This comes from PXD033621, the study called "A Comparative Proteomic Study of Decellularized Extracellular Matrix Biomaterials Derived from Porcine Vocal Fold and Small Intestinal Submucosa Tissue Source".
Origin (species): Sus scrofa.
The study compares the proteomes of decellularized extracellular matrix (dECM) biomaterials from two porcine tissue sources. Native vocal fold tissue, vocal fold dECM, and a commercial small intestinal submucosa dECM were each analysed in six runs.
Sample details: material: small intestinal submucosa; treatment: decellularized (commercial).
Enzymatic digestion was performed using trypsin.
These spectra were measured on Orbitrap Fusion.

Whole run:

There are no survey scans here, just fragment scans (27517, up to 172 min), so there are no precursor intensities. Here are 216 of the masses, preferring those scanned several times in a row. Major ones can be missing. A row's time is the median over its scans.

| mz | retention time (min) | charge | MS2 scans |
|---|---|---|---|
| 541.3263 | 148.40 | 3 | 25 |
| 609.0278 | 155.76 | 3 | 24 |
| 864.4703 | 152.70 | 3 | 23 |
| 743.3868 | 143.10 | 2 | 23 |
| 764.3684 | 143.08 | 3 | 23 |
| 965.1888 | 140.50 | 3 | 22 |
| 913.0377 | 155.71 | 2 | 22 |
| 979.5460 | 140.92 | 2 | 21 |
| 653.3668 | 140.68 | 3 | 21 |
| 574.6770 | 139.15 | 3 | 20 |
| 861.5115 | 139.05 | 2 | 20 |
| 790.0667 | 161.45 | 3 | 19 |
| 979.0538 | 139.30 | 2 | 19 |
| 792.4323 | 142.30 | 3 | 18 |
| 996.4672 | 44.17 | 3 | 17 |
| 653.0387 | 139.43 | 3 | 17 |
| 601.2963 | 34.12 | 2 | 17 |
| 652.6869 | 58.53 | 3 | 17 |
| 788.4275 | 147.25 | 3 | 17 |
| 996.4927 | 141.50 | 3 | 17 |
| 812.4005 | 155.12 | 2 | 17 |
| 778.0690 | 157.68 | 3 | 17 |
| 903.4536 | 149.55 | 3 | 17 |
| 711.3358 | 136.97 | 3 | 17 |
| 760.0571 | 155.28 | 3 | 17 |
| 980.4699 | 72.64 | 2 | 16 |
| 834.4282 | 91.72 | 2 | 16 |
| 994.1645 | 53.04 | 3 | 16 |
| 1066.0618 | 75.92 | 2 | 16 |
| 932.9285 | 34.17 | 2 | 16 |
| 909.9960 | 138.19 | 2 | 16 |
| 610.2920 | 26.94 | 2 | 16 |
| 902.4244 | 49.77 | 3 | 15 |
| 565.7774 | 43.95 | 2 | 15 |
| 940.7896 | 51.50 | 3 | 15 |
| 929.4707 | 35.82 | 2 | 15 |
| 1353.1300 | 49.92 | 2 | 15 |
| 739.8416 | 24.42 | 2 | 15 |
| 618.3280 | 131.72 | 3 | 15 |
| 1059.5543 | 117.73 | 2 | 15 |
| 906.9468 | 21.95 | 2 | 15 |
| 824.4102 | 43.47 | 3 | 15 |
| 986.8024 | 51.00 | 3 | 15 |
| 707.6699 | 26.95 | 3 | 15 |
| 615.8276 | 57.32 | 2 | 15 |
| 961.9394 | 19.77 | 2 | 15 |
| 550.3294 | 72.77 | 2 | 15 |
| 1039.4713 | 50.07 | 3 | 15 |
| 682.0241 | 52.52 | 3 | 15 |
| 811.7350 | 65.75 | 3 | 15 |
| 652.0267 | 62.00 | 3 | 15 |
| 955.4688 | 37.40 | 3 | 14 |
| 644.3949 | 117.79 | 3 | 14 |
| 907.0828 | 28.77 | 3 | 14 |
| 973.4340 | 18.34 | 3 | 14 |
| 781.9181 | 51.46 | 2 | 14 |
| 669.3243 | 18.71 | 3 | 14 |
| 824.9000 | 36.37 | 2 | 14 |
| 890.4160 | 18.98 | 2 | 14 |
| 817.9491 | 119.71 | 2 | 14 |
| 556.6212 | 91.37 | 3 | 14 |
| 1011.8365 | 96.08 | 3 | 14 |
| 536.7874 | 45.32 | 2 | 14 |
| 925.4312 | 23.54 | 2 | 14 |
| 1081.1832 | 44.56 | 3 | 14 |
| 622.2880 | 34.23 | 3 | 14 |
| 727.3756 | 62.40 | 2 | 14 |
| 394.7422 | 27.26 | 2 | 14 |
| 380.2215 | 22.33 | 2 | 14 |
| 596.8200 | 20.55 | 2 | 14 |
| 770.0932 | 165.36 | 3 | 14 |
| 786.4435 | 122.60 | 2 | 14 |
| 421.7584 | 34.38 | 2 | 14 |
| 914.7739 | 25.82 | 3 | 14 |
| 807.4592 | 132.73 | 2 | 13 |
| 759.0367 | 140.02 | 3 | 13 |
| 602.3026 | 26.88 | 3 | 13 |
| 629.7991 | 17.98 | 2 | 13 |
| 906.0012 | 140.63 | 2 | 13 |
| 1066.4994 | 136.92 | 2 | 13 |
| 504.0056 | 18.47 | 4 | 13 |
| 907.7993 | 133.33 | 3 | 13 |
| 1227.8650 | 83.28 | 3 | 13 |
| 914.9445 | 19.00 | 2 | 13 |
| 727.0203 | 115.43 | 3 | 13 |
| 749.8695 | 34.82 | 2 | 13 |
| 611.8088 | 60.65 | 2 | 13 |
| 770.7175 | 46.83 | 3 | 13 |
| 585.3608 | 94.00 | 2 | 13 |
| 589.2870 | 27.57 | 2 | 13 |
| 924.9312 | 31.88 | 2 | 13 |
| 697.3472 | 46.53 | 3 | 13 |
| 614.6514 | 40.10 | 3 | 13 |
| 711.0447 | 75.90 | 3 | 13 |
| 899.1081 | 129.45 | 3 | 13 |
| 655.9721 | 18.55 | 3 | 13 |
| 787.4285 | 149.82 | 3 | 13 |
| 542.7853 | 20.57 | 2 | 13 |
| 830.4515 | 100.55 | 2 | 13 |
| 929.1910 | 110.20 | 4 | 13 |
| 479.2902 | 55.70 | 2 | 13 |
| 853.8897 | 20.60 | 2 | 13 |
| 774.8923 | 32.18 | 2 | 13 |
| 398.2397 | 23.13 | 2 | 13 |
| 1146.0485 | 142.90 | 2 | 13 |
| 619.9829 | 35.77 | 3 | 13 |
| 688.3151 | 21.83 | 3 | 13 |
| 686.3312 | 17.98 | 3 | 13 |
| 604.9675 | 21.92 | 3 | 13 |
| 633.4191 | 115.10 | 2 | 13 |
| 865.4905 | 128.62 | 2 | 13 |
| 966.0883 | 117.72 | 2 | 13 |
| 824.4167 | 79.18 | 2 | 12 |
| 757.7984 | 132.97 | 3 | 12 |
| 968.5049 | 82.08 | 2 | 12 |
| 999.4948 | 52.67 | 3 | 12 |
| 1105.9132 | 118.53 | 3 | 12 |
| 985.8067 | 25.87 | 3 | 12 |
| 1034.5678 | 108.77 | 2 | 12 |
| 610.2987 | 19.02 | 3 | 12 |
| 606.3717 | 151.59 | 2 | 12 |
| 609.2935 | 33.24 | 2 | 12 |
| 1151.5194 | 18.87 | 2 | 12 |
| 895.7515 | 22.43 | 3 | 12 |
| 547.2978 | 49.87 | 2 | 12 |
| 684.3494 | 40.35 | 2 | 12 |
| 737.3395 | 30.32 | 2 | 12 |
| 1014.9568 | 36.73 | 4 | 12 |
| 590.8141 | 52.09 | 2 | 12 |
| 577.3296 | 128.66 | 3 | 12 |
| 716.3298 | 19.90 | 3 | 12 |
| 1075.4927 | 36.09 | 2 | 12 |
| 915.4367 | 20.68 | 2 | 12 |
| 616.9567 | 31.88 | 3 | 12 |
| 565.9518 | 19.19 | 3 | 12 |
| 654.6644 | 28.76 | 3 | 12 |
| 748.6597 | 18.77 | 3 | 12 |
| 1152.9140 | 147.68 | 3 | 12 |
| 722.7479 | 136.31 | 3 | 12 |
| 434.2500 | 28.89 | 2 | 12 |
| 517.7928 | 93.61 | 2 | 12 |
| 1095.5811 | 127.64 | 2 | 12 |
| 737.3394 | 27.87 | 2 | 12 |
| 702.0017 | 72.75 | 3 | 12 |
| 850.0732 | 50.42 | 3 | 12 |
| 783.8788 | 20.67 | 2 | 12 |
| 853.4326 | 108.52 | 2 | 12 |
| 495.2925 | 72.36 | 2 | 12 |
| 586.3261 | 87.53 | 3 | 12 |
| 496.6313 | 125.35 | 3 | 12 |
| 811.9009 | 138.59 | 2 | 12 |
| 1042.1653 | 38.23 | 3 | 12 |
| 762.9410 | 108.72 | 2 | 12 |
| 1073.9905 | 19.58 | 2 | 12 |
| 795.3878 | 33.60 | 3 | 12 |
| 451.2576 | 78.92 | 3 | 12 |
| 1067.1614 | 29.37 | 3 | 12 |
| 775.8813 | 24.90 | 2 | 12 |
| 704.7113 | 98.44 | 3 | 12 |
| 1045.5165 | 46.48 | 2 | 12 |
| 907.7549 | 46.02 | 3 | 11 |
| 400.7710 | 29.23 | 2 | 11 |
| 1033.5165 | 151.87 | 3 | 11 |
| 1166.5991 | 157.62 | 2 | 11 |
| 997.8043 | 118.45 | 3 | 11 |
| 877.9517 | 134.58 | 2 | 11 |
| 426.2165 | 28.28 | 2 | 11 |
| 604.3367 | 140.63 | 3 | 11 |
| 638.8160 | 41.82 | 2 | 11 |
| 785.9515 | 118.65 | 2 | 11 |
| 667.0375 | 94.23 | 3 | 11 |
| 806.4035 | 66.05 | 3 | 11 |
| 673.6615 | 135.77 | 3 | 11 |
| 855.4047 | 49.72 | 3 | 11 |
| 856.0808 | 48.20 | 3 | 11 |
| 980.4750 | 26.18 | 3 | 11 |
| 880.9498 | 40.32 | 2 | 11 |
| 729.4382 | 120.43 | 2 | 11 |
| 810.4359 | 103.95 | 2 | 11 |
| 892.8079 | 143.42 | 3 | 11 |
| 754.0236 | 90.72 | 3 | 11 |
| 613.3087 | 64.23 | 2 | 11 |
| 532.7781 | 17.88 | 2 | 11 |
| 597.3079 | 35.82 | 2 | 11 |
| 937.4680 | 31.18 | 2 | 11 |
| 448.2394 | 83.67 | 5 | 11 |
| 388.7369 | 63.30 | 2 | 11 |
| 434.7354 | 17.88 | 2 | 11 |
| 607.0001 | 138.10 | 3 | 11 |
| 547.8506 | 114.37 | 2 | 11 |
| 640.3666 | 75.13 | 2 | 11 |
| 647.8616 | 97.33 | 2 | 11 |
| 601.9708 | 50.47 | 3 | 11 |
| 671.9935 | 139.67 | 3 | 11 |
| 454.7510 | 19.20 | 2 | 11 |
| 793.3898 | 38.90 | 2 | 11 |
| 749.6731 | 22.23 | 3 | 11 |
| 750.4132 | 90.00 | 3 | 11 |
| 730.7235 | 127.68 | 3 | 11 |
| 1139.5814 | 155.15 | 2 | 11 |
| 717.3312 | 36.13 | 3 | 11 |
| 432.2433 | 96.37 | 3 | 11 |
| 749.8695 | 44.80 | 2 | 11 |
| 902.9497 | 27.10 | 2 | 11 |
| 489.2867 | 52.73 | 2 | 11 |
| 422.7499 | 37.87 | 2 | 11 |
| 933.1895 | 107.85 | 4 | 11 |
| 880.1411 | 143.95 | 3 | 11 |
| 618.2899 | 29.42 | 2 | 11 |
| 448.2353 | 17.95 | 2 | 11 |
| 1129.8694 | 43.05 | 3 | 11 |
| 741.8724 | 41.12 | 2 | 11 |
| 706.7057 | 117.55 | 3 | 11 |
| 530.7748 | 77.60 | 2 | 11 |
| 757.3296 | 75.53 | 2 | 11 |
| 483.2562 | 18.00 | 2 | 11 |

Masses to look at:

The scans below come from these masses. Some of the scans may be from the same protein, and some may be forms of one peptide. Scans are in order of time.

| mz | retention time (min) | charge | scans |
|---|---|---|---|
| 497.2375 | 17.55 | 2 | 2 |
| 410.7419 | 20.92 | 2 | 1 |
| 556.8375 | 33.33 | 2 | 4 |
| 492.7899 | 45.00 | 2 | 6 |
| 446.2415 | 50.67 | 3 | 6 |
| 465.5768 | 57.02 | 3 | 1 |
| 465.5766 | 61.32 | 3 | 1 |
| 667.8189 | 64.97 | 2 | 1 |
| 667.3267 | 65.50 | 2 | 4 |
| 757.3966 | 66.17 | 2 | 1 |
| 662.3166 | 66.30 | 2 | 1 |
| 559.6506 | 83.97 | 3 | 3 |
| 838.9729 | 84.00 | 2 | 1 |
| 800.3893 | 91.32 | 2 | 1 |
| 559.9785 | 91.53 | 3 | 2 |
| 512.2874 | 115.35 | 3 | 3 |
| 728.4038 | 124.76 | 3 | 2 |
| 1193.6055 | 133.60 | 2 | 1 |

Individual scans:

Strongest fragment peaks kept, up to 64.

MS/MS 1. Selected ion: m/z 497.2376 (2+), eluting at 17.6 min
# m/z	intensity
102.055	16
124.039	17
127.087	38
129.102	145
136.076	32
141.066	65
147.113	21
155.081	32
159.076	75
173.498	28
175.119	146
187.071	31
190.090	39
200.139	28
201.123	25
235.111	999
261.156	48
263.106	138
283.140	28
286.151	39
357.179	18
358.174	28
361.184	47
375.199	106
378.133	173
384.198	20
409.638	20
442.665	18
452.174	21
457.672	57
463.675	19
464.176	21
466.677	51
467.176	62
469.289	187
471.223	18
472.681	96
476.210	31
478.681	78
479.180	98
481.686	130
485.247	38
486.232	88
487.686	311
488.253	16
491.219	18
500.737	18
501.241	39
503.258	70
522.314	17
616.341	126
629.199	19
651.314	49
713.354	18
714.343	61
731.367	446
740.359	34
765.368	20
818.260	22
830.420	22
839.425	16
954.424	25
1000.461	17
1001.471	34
Fragment ions: 147.11 y1 | 261.16 y2 | 375.20 y3 | 503.26 y4 | 616.34 y5 | 731.37 y6 | 263.11 b2 | 378.13 b3 | 491.22 b4 | 129.10 y1-H2O | 358.17 y3-NH3 | 485.25 y4-H2O | 486.23 y4-NH3 | 713.35 y6-H2O | 714.34 y6-NH3 | 357.18 y6-H2O^2+ | 235.11 a2 | 471.22 internal DLQN
Peptide call: M[Dioxidation]VDLQNNK (fairly confident)

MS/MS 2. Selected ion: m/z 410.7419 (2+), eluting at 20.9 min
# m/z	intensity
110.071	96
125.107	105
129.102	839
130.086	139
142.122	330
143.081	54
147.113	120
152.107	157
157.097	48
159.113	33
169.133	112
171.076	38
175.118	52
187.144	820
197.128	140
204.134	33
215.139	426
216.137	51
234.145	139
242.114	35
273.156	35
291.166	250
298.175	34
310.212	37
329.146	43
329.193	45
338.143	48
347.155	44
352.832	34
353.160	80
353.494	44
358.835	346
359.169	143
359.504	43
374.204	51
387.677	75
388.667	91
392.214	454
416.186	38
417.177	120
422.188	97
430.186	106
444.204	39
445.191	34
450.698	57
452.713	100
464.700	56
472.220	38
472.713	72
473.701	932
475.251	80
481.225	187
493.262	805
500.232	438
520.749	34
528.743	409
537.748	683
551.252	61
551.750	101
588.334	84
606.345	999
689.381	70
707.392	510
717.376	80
Fragment ions: 147.11 y1 | 234.15 y2 | 291.17 y3 | 392.21 y4 | 493.26 y5 | 606.35 y6 | 707.39 y7 | 215.14 b2 | 129.10 y1-H2O | 130.09 y1-NH3 | 216.14 y2-H2O | 273.16 y3-H2O | 374.20 y4-H2O | 475.25 y5-H2O | 588.33 y6-H2O | 689.38 y7-H2O | 197.13 b2-H2O | 310.21 b3-H2O | 187.14 a2 | 347.16 internal TTGS
Peptide call: LTITTGSK (confident)

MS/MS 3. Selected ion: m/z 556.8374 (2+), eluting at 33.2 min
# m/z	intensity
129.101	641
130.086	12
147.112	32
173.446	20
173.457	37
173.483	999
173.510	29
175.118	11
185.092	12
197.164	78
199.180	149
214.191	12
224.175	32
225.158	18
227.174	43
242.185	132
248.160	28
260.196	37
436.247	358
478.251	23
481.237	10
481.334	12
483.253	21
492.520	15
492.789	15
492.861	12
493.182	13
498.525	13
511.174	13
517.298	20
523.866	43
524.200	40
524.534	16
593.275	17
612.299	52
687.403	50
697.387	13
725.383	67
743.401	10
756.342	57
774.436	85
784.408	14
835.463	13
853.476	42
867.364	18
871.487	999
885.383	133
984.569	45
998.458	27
Fragment ions: 147.11 y1 | 260.20 y2 | 517.30 y4 | 687.40 y6 | 774.44 y7 | 871.49 y8 | 436.25 y8^2+ | 984.57 y9 | 492.79 y9^2+ | 242.19 b2 | 853.48 b8 | 129.10 y1-H2O | 130.09 y1-NH3 | 224.18 b2-H2O | 225.16 b2-NH3 | 835.46 b8-H2O | 214.19 a2 | 185.09 internal PS | 483.25 internal PSGLQ | 612.30 internal PSGLQE
Peptide call: KIPSGLQELK (confident)

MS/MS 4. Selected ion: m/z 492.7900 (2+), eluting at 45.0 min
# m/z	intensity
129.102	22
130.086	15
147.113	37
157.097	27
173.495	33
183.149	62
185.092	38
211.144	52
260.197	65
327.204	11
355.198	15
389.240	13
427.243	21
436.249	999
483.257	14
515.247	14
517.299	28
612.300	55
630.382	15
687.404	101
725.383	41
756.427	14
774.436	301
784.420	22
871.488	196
Against scan 3, this peptide measures about 128.09 Da lighter. Shared peaks include that scan's y1, y2, y4, y6, y7, y8 and y8^2+. Shifted by that mass: scan 3's b8 to 725.38 (b7 here).
Fragment ions: 147.11 y1 | 260.20 y2 | 389.24 y3 | 517.30 y4 | 630.38 y5 | 687.40 y6 | 774.44 y7 | 871.49 y8 | 436.25 y8^2+ | 211.14 b2 | 355.20 b4 | 725.38 b7 | 129.10 y1-H2O | 130.09 y1-NH3 | 756.43 y7-H2O | 427.24 y8-H2O^2+ | 183.15 a2 | 327.20 a4 | 157.10 internal PS-CO | 185.09 internal PS | 483.26 internal PSGLQ | 612.30 internal PSGLQE
Peptide call: IPSGLQELK (confident)

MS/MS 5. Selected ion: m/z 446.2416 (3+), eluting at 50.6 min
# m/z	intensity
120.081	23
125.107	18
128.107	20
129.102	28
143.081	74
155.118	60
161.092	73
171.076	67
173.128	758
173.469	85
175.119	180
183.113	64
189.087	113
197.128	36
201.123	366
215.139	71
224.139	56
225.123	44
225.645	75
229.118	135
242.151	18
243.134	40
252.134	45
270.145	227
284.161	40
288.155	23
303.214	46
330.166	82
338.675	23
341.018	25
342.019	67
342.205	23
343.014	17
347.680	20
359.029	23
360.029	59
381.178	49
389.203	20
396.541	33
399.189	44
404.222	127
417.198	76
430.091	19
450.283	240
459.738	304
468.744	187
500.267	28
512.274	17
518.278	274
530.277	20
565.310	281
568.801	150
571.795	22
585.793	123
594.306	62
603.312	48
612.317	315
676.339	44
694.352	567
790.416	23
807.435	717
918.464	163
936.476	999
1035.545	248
Fragment ions: 175.12 y1 | 303.21 y2 | 450.28 y3 | 225.65 y3^2+ | 565.31 y4 | 694.35 y5 | 347.68 y5^2+ | 807.44 y6 | 404.22 y6^2+ | 936.48 y7 | 468.74 y7^2+ | 1035.55 y8 | 518.28 y8^2+ | 568.80 y9^2+ | 612.32 y10^2+ | 201.12 b2 | 530.28 b5 | 676.34 y5-H2O | 338.68 y5-H2O^2+ | 790.42 y6-NH3 | 918.46 y7-H2O | 459.74 y7-H2O^2+ | 603.31 y10-H2O^2+ | 183.11 b2-H2O | 284.16 b3-H2O | 512.27 b5-H2O | 173.13 a2 | 161.09 internal ST-CO | 171.08 internal ST-H2O | 189.09 internal ST | 215.14 internal EL-CO | 225.12 internal EL-H2O | 229.12 internal VE | 243.13 internal EL | 270.15 internal STV-H2O | 288.16 internal STV | 330.17 internal TVE | 342.21 internal VEL | 417.20 internal STVE | 120.08 F immonium
Peptide call: ISTVELEDFKR (confident)

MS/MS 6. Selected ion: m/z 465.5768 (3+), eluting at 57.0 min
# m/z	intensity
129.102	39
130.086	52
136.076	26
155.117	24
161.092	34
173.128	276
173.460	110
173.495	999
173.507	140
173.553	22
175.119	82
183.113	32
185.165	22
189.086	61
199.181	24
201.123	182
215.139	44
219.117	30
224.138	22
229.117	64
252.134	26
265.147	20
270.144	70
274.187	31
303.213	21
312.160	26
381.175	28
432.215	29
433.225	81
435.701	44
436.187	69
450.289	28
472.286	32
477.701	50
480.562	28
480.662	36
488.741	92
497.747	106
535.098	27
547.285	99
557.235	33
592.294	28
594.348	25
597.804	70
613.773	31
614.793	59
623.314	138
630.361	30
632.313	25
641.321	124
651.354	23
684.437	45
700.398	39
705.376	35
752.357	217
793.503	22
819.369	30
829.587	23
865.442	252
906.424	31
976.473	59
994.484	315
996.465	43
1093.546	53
Fragment ions: none
Peptide call: unassigned

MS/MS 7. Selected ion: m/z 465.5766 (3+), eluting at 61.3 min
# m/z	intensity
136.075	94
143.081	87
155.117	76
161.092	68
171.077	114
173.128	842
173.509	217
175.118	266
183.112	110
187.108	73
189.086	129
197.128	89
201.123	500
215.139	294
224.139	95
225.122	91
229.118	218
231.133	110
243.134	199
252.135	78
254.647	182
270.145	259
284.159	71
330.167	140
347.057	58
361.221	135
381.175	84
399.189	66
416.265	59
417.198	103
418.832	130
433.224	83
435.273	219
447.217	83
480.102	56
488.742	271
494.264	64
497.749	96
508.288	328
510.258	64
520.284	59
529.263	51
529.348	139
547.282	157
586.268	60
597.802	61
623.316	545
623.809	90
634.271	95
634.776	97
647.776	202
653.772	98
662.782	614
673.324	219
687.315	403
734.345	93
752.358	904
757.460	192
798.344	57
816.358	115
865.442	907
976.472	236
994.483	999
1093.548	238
Compared with scan 5, the neutral mass is about 58.00 Da heavier. Shared peaks include scan 5's b2 and y1. Moved by the same mass, divided by the ion's charge: scan 5's y2 to 361.22, y3 to 508.29, y3^2+ to 254.65, y4 to 623.32, y5 to 752.36.
Fragment ions: 175.12 y1 | 361.22 y2 | 508.29 y3 | 254.65 y3^2+ | 623.32 y4 | 752.36 y5 | 865.44 y6 | 433.22 y6^2+ | 994.48 y7 | 497.75 y7^2+ | 1093.55 y8 | 547.28 y8^2+ | 597.80 y9^2+ | 201.12 b2 | 734.35 y5-H2O | 976.47 y7-H2O | 488.74 y7-H2O^2+ | 183.11 b2-H2O | 284.16 b3-H2O | 173.13 a2 | 161.09 internal ST-CO | 171.08 internal ST-H2O | 189.09 internal ST | 215.14 internal EL-CO | 225.12 internal EL-H2O | 229.12 internal VE | 243.13 internal EL | 330.17 internal TVE | 417.20 internal STVE
Peptide call: ISTVELEDFK[Carboxymethyl]R (leaning)

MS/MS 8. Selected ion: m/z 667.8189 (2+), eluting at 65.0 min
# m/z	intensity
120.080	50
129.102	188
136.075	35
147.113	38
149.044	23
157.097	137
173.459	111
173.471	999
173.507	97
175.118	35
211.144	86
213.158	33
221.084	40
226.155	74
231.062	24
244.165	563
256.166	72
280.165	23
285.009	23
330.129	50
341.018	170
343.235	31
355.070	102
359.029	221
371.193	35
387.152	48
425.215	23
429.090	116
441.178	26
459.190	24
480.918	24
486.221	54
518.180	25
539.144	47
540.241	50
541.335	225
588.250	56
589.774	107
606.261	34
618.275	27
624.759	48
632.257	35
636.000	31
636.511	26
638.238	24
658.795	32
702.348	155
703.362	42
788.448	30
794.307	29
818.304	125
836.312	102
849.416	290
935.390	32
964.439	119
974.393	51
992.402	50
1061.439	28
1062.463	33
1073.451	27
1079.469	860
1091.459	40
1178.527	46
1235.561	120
Fragment ions: 147.11 y1 | 244.17 y2 | 343.24 y3 | 541.34 y5 | 702.35 y6 | 849.42 y7 | 425.22 y7^2+ | 964.44 y8 | 1079.47 y9 | 540.24 y9^2+ | 1178.53 y10 | 589.77 y10^2+ | 1235.56 y11 | 157.10 b2 | 256.17 b3 | 371.19 b4 | 486.22 b5 | 794.31 b7 | 992.40 b9 | 1091.46 b10 | 226.16 y2-H2O | 974.39 b9-H2O | 1073.45 b10-H2O | 129.10 a2 | 231.06 internal N[Deamidated]D | 330.13 internal VN[Deamidated]D | 387.15 internal GVN[Deamidated]D | 459.19 internal C[Carboxymethyl]PTV | 539.14 internal N[Deamidated]DFC[Carboxymethyl] | 120.08 F immonium
Peptide call: VGVN[Deamidated]DFC[Carboxymethyl]PTVPK (confident)

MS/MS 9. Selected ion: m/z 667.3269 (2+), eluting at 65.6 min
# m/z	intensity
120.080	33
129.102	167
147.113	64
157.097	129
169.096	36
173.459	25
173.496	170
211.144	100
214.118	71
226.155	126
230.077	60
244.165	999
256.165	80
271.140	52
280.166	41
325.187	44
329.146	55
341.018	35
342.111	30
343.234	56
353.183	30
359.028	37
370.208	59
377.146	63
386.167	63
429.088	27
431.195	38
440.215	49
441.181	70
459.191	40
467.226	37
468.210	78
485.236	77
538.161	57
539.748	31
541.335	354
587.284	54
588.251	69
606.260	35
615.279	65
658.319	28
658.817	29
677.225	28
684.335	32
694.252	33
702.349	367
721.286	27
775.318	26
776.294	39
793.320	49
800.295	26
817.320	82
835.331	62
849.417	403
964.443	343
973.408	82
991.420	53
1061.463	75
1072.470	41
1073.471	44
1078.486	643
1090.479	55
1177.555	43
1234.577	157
Relative to scan 8, the neutral mass is about 0.98 Da lighter. The peaks in common include scan 8's b3, y1, y2, y3, y5, y6, y7 and y8. Moved by the same mass: that scan's b4 to 370.21, b5 to 485.24, b7 to 793.32, b9 to 991.42, b10 to 1090.48.
Fragment ions: 147.11 y1 | 244.17 y2 | 343.23 y3 | 541.34 y5 | 702.35 y6 | 849.42 y7 | 964.44 y8 | 1078.49 y9 | 539.75 y9^2+ | 1177.56 y10 | 1234.58 y11 | 157.10 b2 | 256.17 b3 | 370.21 b4 | 485.24 b5 | 793.32 b7 | 991.42 b9 | 1090.48 b10 | 226.16 y2-H2O | 684.34 y6-H2O | 1061.46 y9-NH3 | 353.18 b4-NH3 | 467.23 b5-H2O | 468.21 b5-NH3 | 615.28 b6-NH3 | 776.29 b7-NH3 | 973.41 b9-H2O | 1072.47 b10-H2O | 129.10 a2 | 658.32 prec-H2O^2+ | 658.82 prec-NH3^2+ | 214.12 internal VN | 230.08 internal ND | 271.14 internal GVN | 329.15 internal VND | 377.15 internal NDF | 386.17 internal GVND | 459.19 internal C[Carboxymethyl]PTV | 538.16 internal NDFC[Carboxymethyl] | 120.08 F immonium | 1073.47 b10-H2O isotope
Peptide call: VGVNDFC[Carboxymethyl]PTVPK (confident)

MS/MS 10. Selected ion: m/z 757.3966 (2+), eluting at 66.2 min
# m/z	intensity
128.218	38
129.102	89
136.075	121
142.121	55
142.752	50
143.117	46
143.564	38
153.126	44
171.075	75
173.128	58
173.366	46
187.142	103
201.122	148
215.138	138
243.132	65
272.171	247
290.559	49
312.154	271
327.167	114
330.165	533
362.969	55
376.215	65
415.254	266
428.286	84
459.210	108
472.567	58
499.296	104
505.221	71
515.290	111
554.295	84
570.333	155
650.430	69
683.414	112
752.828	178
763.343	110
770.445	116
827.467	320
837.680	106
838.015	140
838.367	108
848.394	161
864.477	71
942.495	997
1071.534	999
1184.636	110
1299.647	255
Fragment ions: 272.17 y2 | 499.30 y4 | 570.33 y5 | 683.41 y6 | 770.45 y7 | 827.47 y8 | 942.50 y9 | 1071.53 y10 | 1299.65 y12 | 215.14 b2 | 330.17 b3 | 312.15 b3-H2O | 187.14 a2 | 173.13 internal SL-CO | 201.12 internal SL | 243.13 internal IE | 459.21 internal TDIE
Peptide call: ITDIEN[Deamidated]GSLANIPR (confident)

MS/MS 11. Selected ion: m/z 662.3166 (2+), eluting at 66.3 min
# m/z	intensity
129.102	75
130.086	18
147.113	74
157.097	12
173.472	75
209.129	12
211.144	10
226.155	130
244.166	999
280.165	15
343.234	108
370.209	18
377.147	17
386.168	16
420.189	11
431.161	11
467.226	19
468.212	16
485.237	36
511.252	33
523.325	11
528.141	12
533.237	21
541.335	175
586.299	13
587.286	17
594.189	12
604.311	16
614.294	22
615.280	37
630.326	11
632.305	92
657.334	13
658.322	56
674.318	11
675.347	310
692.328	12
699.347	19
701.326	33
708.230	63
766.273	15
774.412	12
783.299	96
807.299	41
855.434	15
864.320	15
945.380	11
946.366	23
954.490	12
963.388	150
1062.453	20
Relative to scan 9, the neutral mass is about 10.02 Da lighter. The peaks in common include scan 9's b2, b4, b5, y1, y2, y3 and y5. Moved by the same mass: that scan's b7 to 783.30, y6 to 692.33.
Fragment ions: 147.11 y1 | 244.17 y2 | 343.23 y3 | 541.34 y5 | 692.33 y6 | 157.10 b2 | 370.21 b4 | 485.24 b5 | 632.31 b6 | 783.30 b7 | 130.09 y1-NH3 | 226.16 y2-H2O | 523.33 y5-H2O | 674.32 y6-H2O | 467.23 b5-H2O | 468.21 b5-NH3 | 614.29 b6-H2O | 615.28 b6-NH3 | 766.27 b7-NH3 | 963.39 b9-H2O | 1062.45 b10-H2O | 129.10 a2 | 604.31 a6 | 377.15 internal NDF | 386.17 internal GVND | 528.14 internal NDFC[Trioxidation]
Peptide call: VGVNDFC[Trioxidation]PTVPK (fairly confident)

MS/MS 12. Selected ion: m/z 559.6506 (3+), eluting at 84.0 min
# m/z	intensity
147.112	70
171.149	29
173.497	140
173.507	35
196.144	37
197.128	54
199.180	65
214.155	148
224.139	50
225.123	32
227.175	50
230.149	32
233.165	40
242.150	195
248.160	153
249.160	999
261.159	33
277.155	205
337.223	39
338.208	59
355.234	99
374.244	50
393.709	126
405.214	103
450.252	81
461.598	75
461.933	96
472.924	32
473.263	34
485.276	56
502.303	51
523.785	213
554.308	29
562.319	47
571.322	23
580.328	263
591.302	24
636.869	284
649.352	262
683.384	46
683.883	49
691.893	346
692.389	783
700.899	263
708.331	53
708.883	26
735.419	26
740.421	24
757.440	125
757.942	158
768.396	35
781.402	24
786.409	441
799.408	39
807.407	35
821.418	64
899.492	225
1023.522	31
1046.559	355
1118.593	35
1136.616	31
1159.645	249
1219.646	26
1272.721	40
Fragment ions: 147.11 y1 | 248.16 y2 | 562.32 y5 | 649.35 y6 | 786.41 y7 | 393.71 y7^2+ | 899.49 y8 | 450.25 y8^2+ | 1046.56 y9 | 523.79 y9^2+ | 1159.65 y10 | 580.33 y10^2+ | 1272.72 y11 | 636.87 y11^2+ | 700.90 y12^2+ | 757.44 y13^2+ | 277.16 b2 | 405.21 b3 | 230.15 y2-H2O | 768.40 y7-H2O | 571.32 y10-H2O^2+ | 691.89 y12-H2O^2+ | 692.39 y12-NH3^2+ | 249.16 a2 | 199.18 internal II-CO | 214.16 internal LQ-CO | 227.18 internal II | 233.17 internal IF-CO | 242.15 internal LQ | 261.16 internal IF | 355.23 internal LQI | 374.24 internal IIF | 502.30 internal QIIF | 757.94 y13^2+ isotope
Peptide call: YLQIIFLHSNSITK (confident)

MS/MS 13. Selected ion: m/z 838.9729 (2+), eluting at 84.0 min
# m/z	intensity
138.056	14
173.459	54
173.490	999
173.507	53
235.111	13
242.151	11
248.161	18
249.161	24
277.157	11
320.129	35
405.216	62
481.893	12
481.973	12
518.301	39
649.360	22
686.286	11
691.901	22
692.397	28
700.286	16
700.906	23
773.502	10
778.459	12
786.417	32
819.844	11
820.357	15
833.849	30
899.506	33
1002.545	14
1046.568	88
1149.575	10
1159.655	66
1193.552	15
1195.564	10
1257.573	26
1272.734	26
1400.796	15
Same neutral mass as scan 12, at another charge and at about the same time. Shared peaks include scan 12's y2, y6, y7, y8, y9, y10, y11 and y12^2+.
Fragment ions: 248.16 y2 | 649.36 y6 | 786.42 y7 | 899.51 y8 | 1046.57 y9 | 1159.66 y10 | 1272.73 y11 | 1400.80 y12 | 700.91 y12^2+ | 277.16 b2 | 405.22 b3 | 518.30 b4 | 778.46 b6 | 691.90 y12-H2O^2+ | 692.40 y12-NH3^2+ | 249.16 a2
Peptide call: YLQIIFLHSNSITK (confident)

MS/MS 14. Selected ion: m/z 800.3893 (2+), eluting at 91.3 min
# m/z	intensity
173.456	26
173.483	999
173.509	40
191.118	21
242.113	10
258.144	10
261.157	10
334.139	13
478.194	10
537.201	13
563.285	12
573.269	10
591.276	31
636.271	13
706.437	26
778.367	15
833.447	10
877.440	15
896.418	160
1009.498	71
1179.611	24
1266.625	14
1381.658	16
Fragment ions: 261.16 y2 | 896.42 y7 | 1009.50 y8 | 1179.61 y10 | 1266.63 y11 | 1381.66 y12 | 334.14 b3 | 478.19 b5 | 591.28 b6 | 573.27 b6-H2O | 191.12 a2 | 563.29 a6 | 258.14 internal SGI | 537.20 internal PM[Dioxidation]EF | 636.27 internal PM[Dioxidation]EFV
Peptide call: AFDSGIIPM[Dioxidation]EFVNK (fairly confident)

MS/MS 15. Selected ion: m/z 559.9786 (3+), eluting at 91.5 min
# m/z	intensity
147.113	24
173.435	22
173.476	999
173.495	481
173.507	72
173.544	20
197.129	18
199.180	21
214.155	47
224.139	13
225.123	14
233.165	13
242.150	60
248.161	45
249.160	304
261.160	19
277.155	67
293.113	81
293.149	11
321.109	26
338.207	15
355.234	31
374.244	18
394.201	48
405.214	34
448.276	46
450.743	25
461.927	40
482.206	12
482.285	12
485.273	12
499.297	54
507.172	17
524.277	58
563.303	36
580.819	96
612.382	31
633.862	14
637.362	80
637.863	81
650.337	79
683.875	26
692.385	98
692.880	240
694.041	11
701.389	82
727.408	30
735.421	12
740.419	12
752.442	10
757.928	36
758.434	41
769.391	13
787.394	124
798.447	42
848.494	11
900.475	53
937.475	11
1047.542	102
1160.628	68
Compared with scan 13, this peptide measures about 0.98 Da heavier. Recurring here: that scan's b2, b3 and y2. Moved by the same mass: scan 13's y6 to 650.34, y7 to 787.39, y8 to 900.48, y9 to 1047.54, y10 to 1160.63.
Fragment ions: 147.11 y1 | 248.16 y2 | 448.28 y4 | 563.30 y5 | 650.34 y6 | 787.39 y7 | 394.20 y7^2+ | 900.48 y8 | 450.74 y8^2+ | 1047.54 y9 | 524.28 y9^2+ | 1160.63 y10 | 580.82 y10^2+ | 637.36 y11^2+ | 701.39 y12^2+ | 757.93 y13^2+ | 277.16 b2 | 405.21 b3 | 692.39 y12-H2O^2+ | 692.88 y12-NH3^2+ | 249.16 a2 | 214.16 internal LQ-CO | 233.17 internal IF-CO | 242.15 internal LQ | 261.16 internal IF | 355.23 internal LQI | 374.24 internal IIF | 637.86 y11^2+ isotope | 758.43 y13^2+ isotope
Peptide call: YLQIIFLHSN[Deamidated]SITK (confident)

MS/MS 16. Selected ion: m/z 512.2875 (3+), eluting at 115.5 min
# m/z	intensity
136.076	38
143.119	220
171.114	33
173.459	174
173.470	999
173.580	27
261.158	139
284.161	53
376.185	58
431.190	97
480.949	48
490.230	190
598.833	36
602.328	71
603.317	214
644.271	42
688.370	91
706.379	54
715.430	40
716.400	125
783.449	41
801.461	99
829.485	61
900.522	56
Fragment ions: 261.16 y2 | 376.19 y3 | 490.23 y4 | 603.32 y5 | 716.40 y6 | 829.49 y7 | 900.52 y8 | 171.11 b2 | 706.38 b7 | 688.37 b7-H2O | 801.46 b8-H2O | 143.12 a2 | 136.08 Y immonium
Peptide call: GLTSLYALILNN[Deamidated]NK (fairly confident)

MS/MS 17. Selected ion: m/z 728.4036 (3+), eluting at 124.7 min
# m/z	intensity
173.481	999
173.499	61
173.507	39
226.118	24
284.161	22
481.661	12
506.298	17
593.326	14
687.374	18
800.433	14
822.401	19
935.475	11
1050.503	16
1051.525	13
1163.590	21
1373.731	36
Fragment ions: 506.30 y4 | 593.33 y5 | 822.40 y7 | 935.48 y8 | 1050.50 y9 | 1163.59 y10 | 1373.73 y12 | 687.37 y12^2+ | 284.16 b3-H2O
Peptide call: STILGLPQPLLDLNDSPVYK (fairly confident)

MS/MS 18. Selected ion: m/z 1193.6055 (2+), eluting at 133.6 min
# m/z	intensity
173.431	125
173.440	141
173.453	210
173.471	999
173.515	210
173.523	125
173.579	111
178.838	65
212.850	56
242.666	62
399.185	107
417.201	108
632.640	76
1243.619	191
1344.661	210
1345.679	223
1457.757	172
Fragment ions: 1243.62 y11 | 1344.66 y12 | 1457.76 y13 | 417.20 b4 | 399.19 b4-H2O
Peptide call: SVTELNGDIITSTM[Dioxidation]TLGDIVFK (doubtful)

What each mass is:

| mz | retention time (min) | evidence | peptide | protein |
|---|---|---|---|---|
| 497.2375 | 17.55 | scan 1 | M[Dioxidation]VDLQNNK | ASPN |
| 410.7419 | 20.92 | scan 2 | LTITTGSK | FABP1 |
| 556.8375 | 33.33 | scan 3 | KIPSGLQELK | ASPN |
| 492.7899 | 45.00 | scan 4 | IPSGLQELK | ASPN |
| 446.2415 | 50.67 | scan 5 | ISTVELEDFKR | ASPN |
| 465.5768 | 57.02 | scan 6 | unlabelled | - |
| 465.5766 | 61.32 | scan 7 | ISTVELEDFK[Carboxymethyl]R (uncertain) | ASPN, if the peptide is right |
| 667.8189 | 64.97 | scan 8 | VGVN[Deamidated]DFC[Carboxymethyl]PTVPK | ASPN |
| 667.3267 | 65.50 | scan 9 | VGVNDFC[Carboxymethyl]PTVPK | ASPN |
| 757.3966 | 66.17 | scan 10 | ITDIEN[Deamidated]GSLANIPR | ASPN |
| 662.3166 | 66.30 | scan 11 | VGVNDFC[Trioxidation]PTVPK | ASPN |
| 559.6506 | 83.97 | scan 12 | YLQIIFLHSNSITK | ASPN |
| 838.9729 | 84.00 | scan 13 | YLQIIFLHSNSITK | ASPN |
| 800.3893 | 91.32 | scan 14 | AFDSGIIPM[Dioxidation]EFVNK | ACLY |
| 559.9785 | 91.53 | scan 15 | YLQIIFLHSN[Deamidated]SITK | ASPN |
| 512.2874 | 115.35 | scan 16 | GLTSLYALILNN[Deamidated]NK | ASPN |
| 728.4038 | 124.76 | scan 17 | STILGLPQPLLDLNDSPVYK | Exportin-5 (A0A8D1AZF2) |
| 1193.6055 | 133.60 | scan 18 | SVTELNGDIITSTM[Dioxidation]TLGDIVFK (only a guess) | FABP1, if the peptide is right |

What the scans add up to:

- Scans 1, 3, 4, 5, 8, 9, 10, 11, 12, 13, 15 and 16: 8 peptides of Asporin (ASPN, A0A8D1VZA0). These scans cover residues 96-103, 114-127, 243-253, 267-280 and 293-328 of its 370 residues. Scan 7 may belong here too.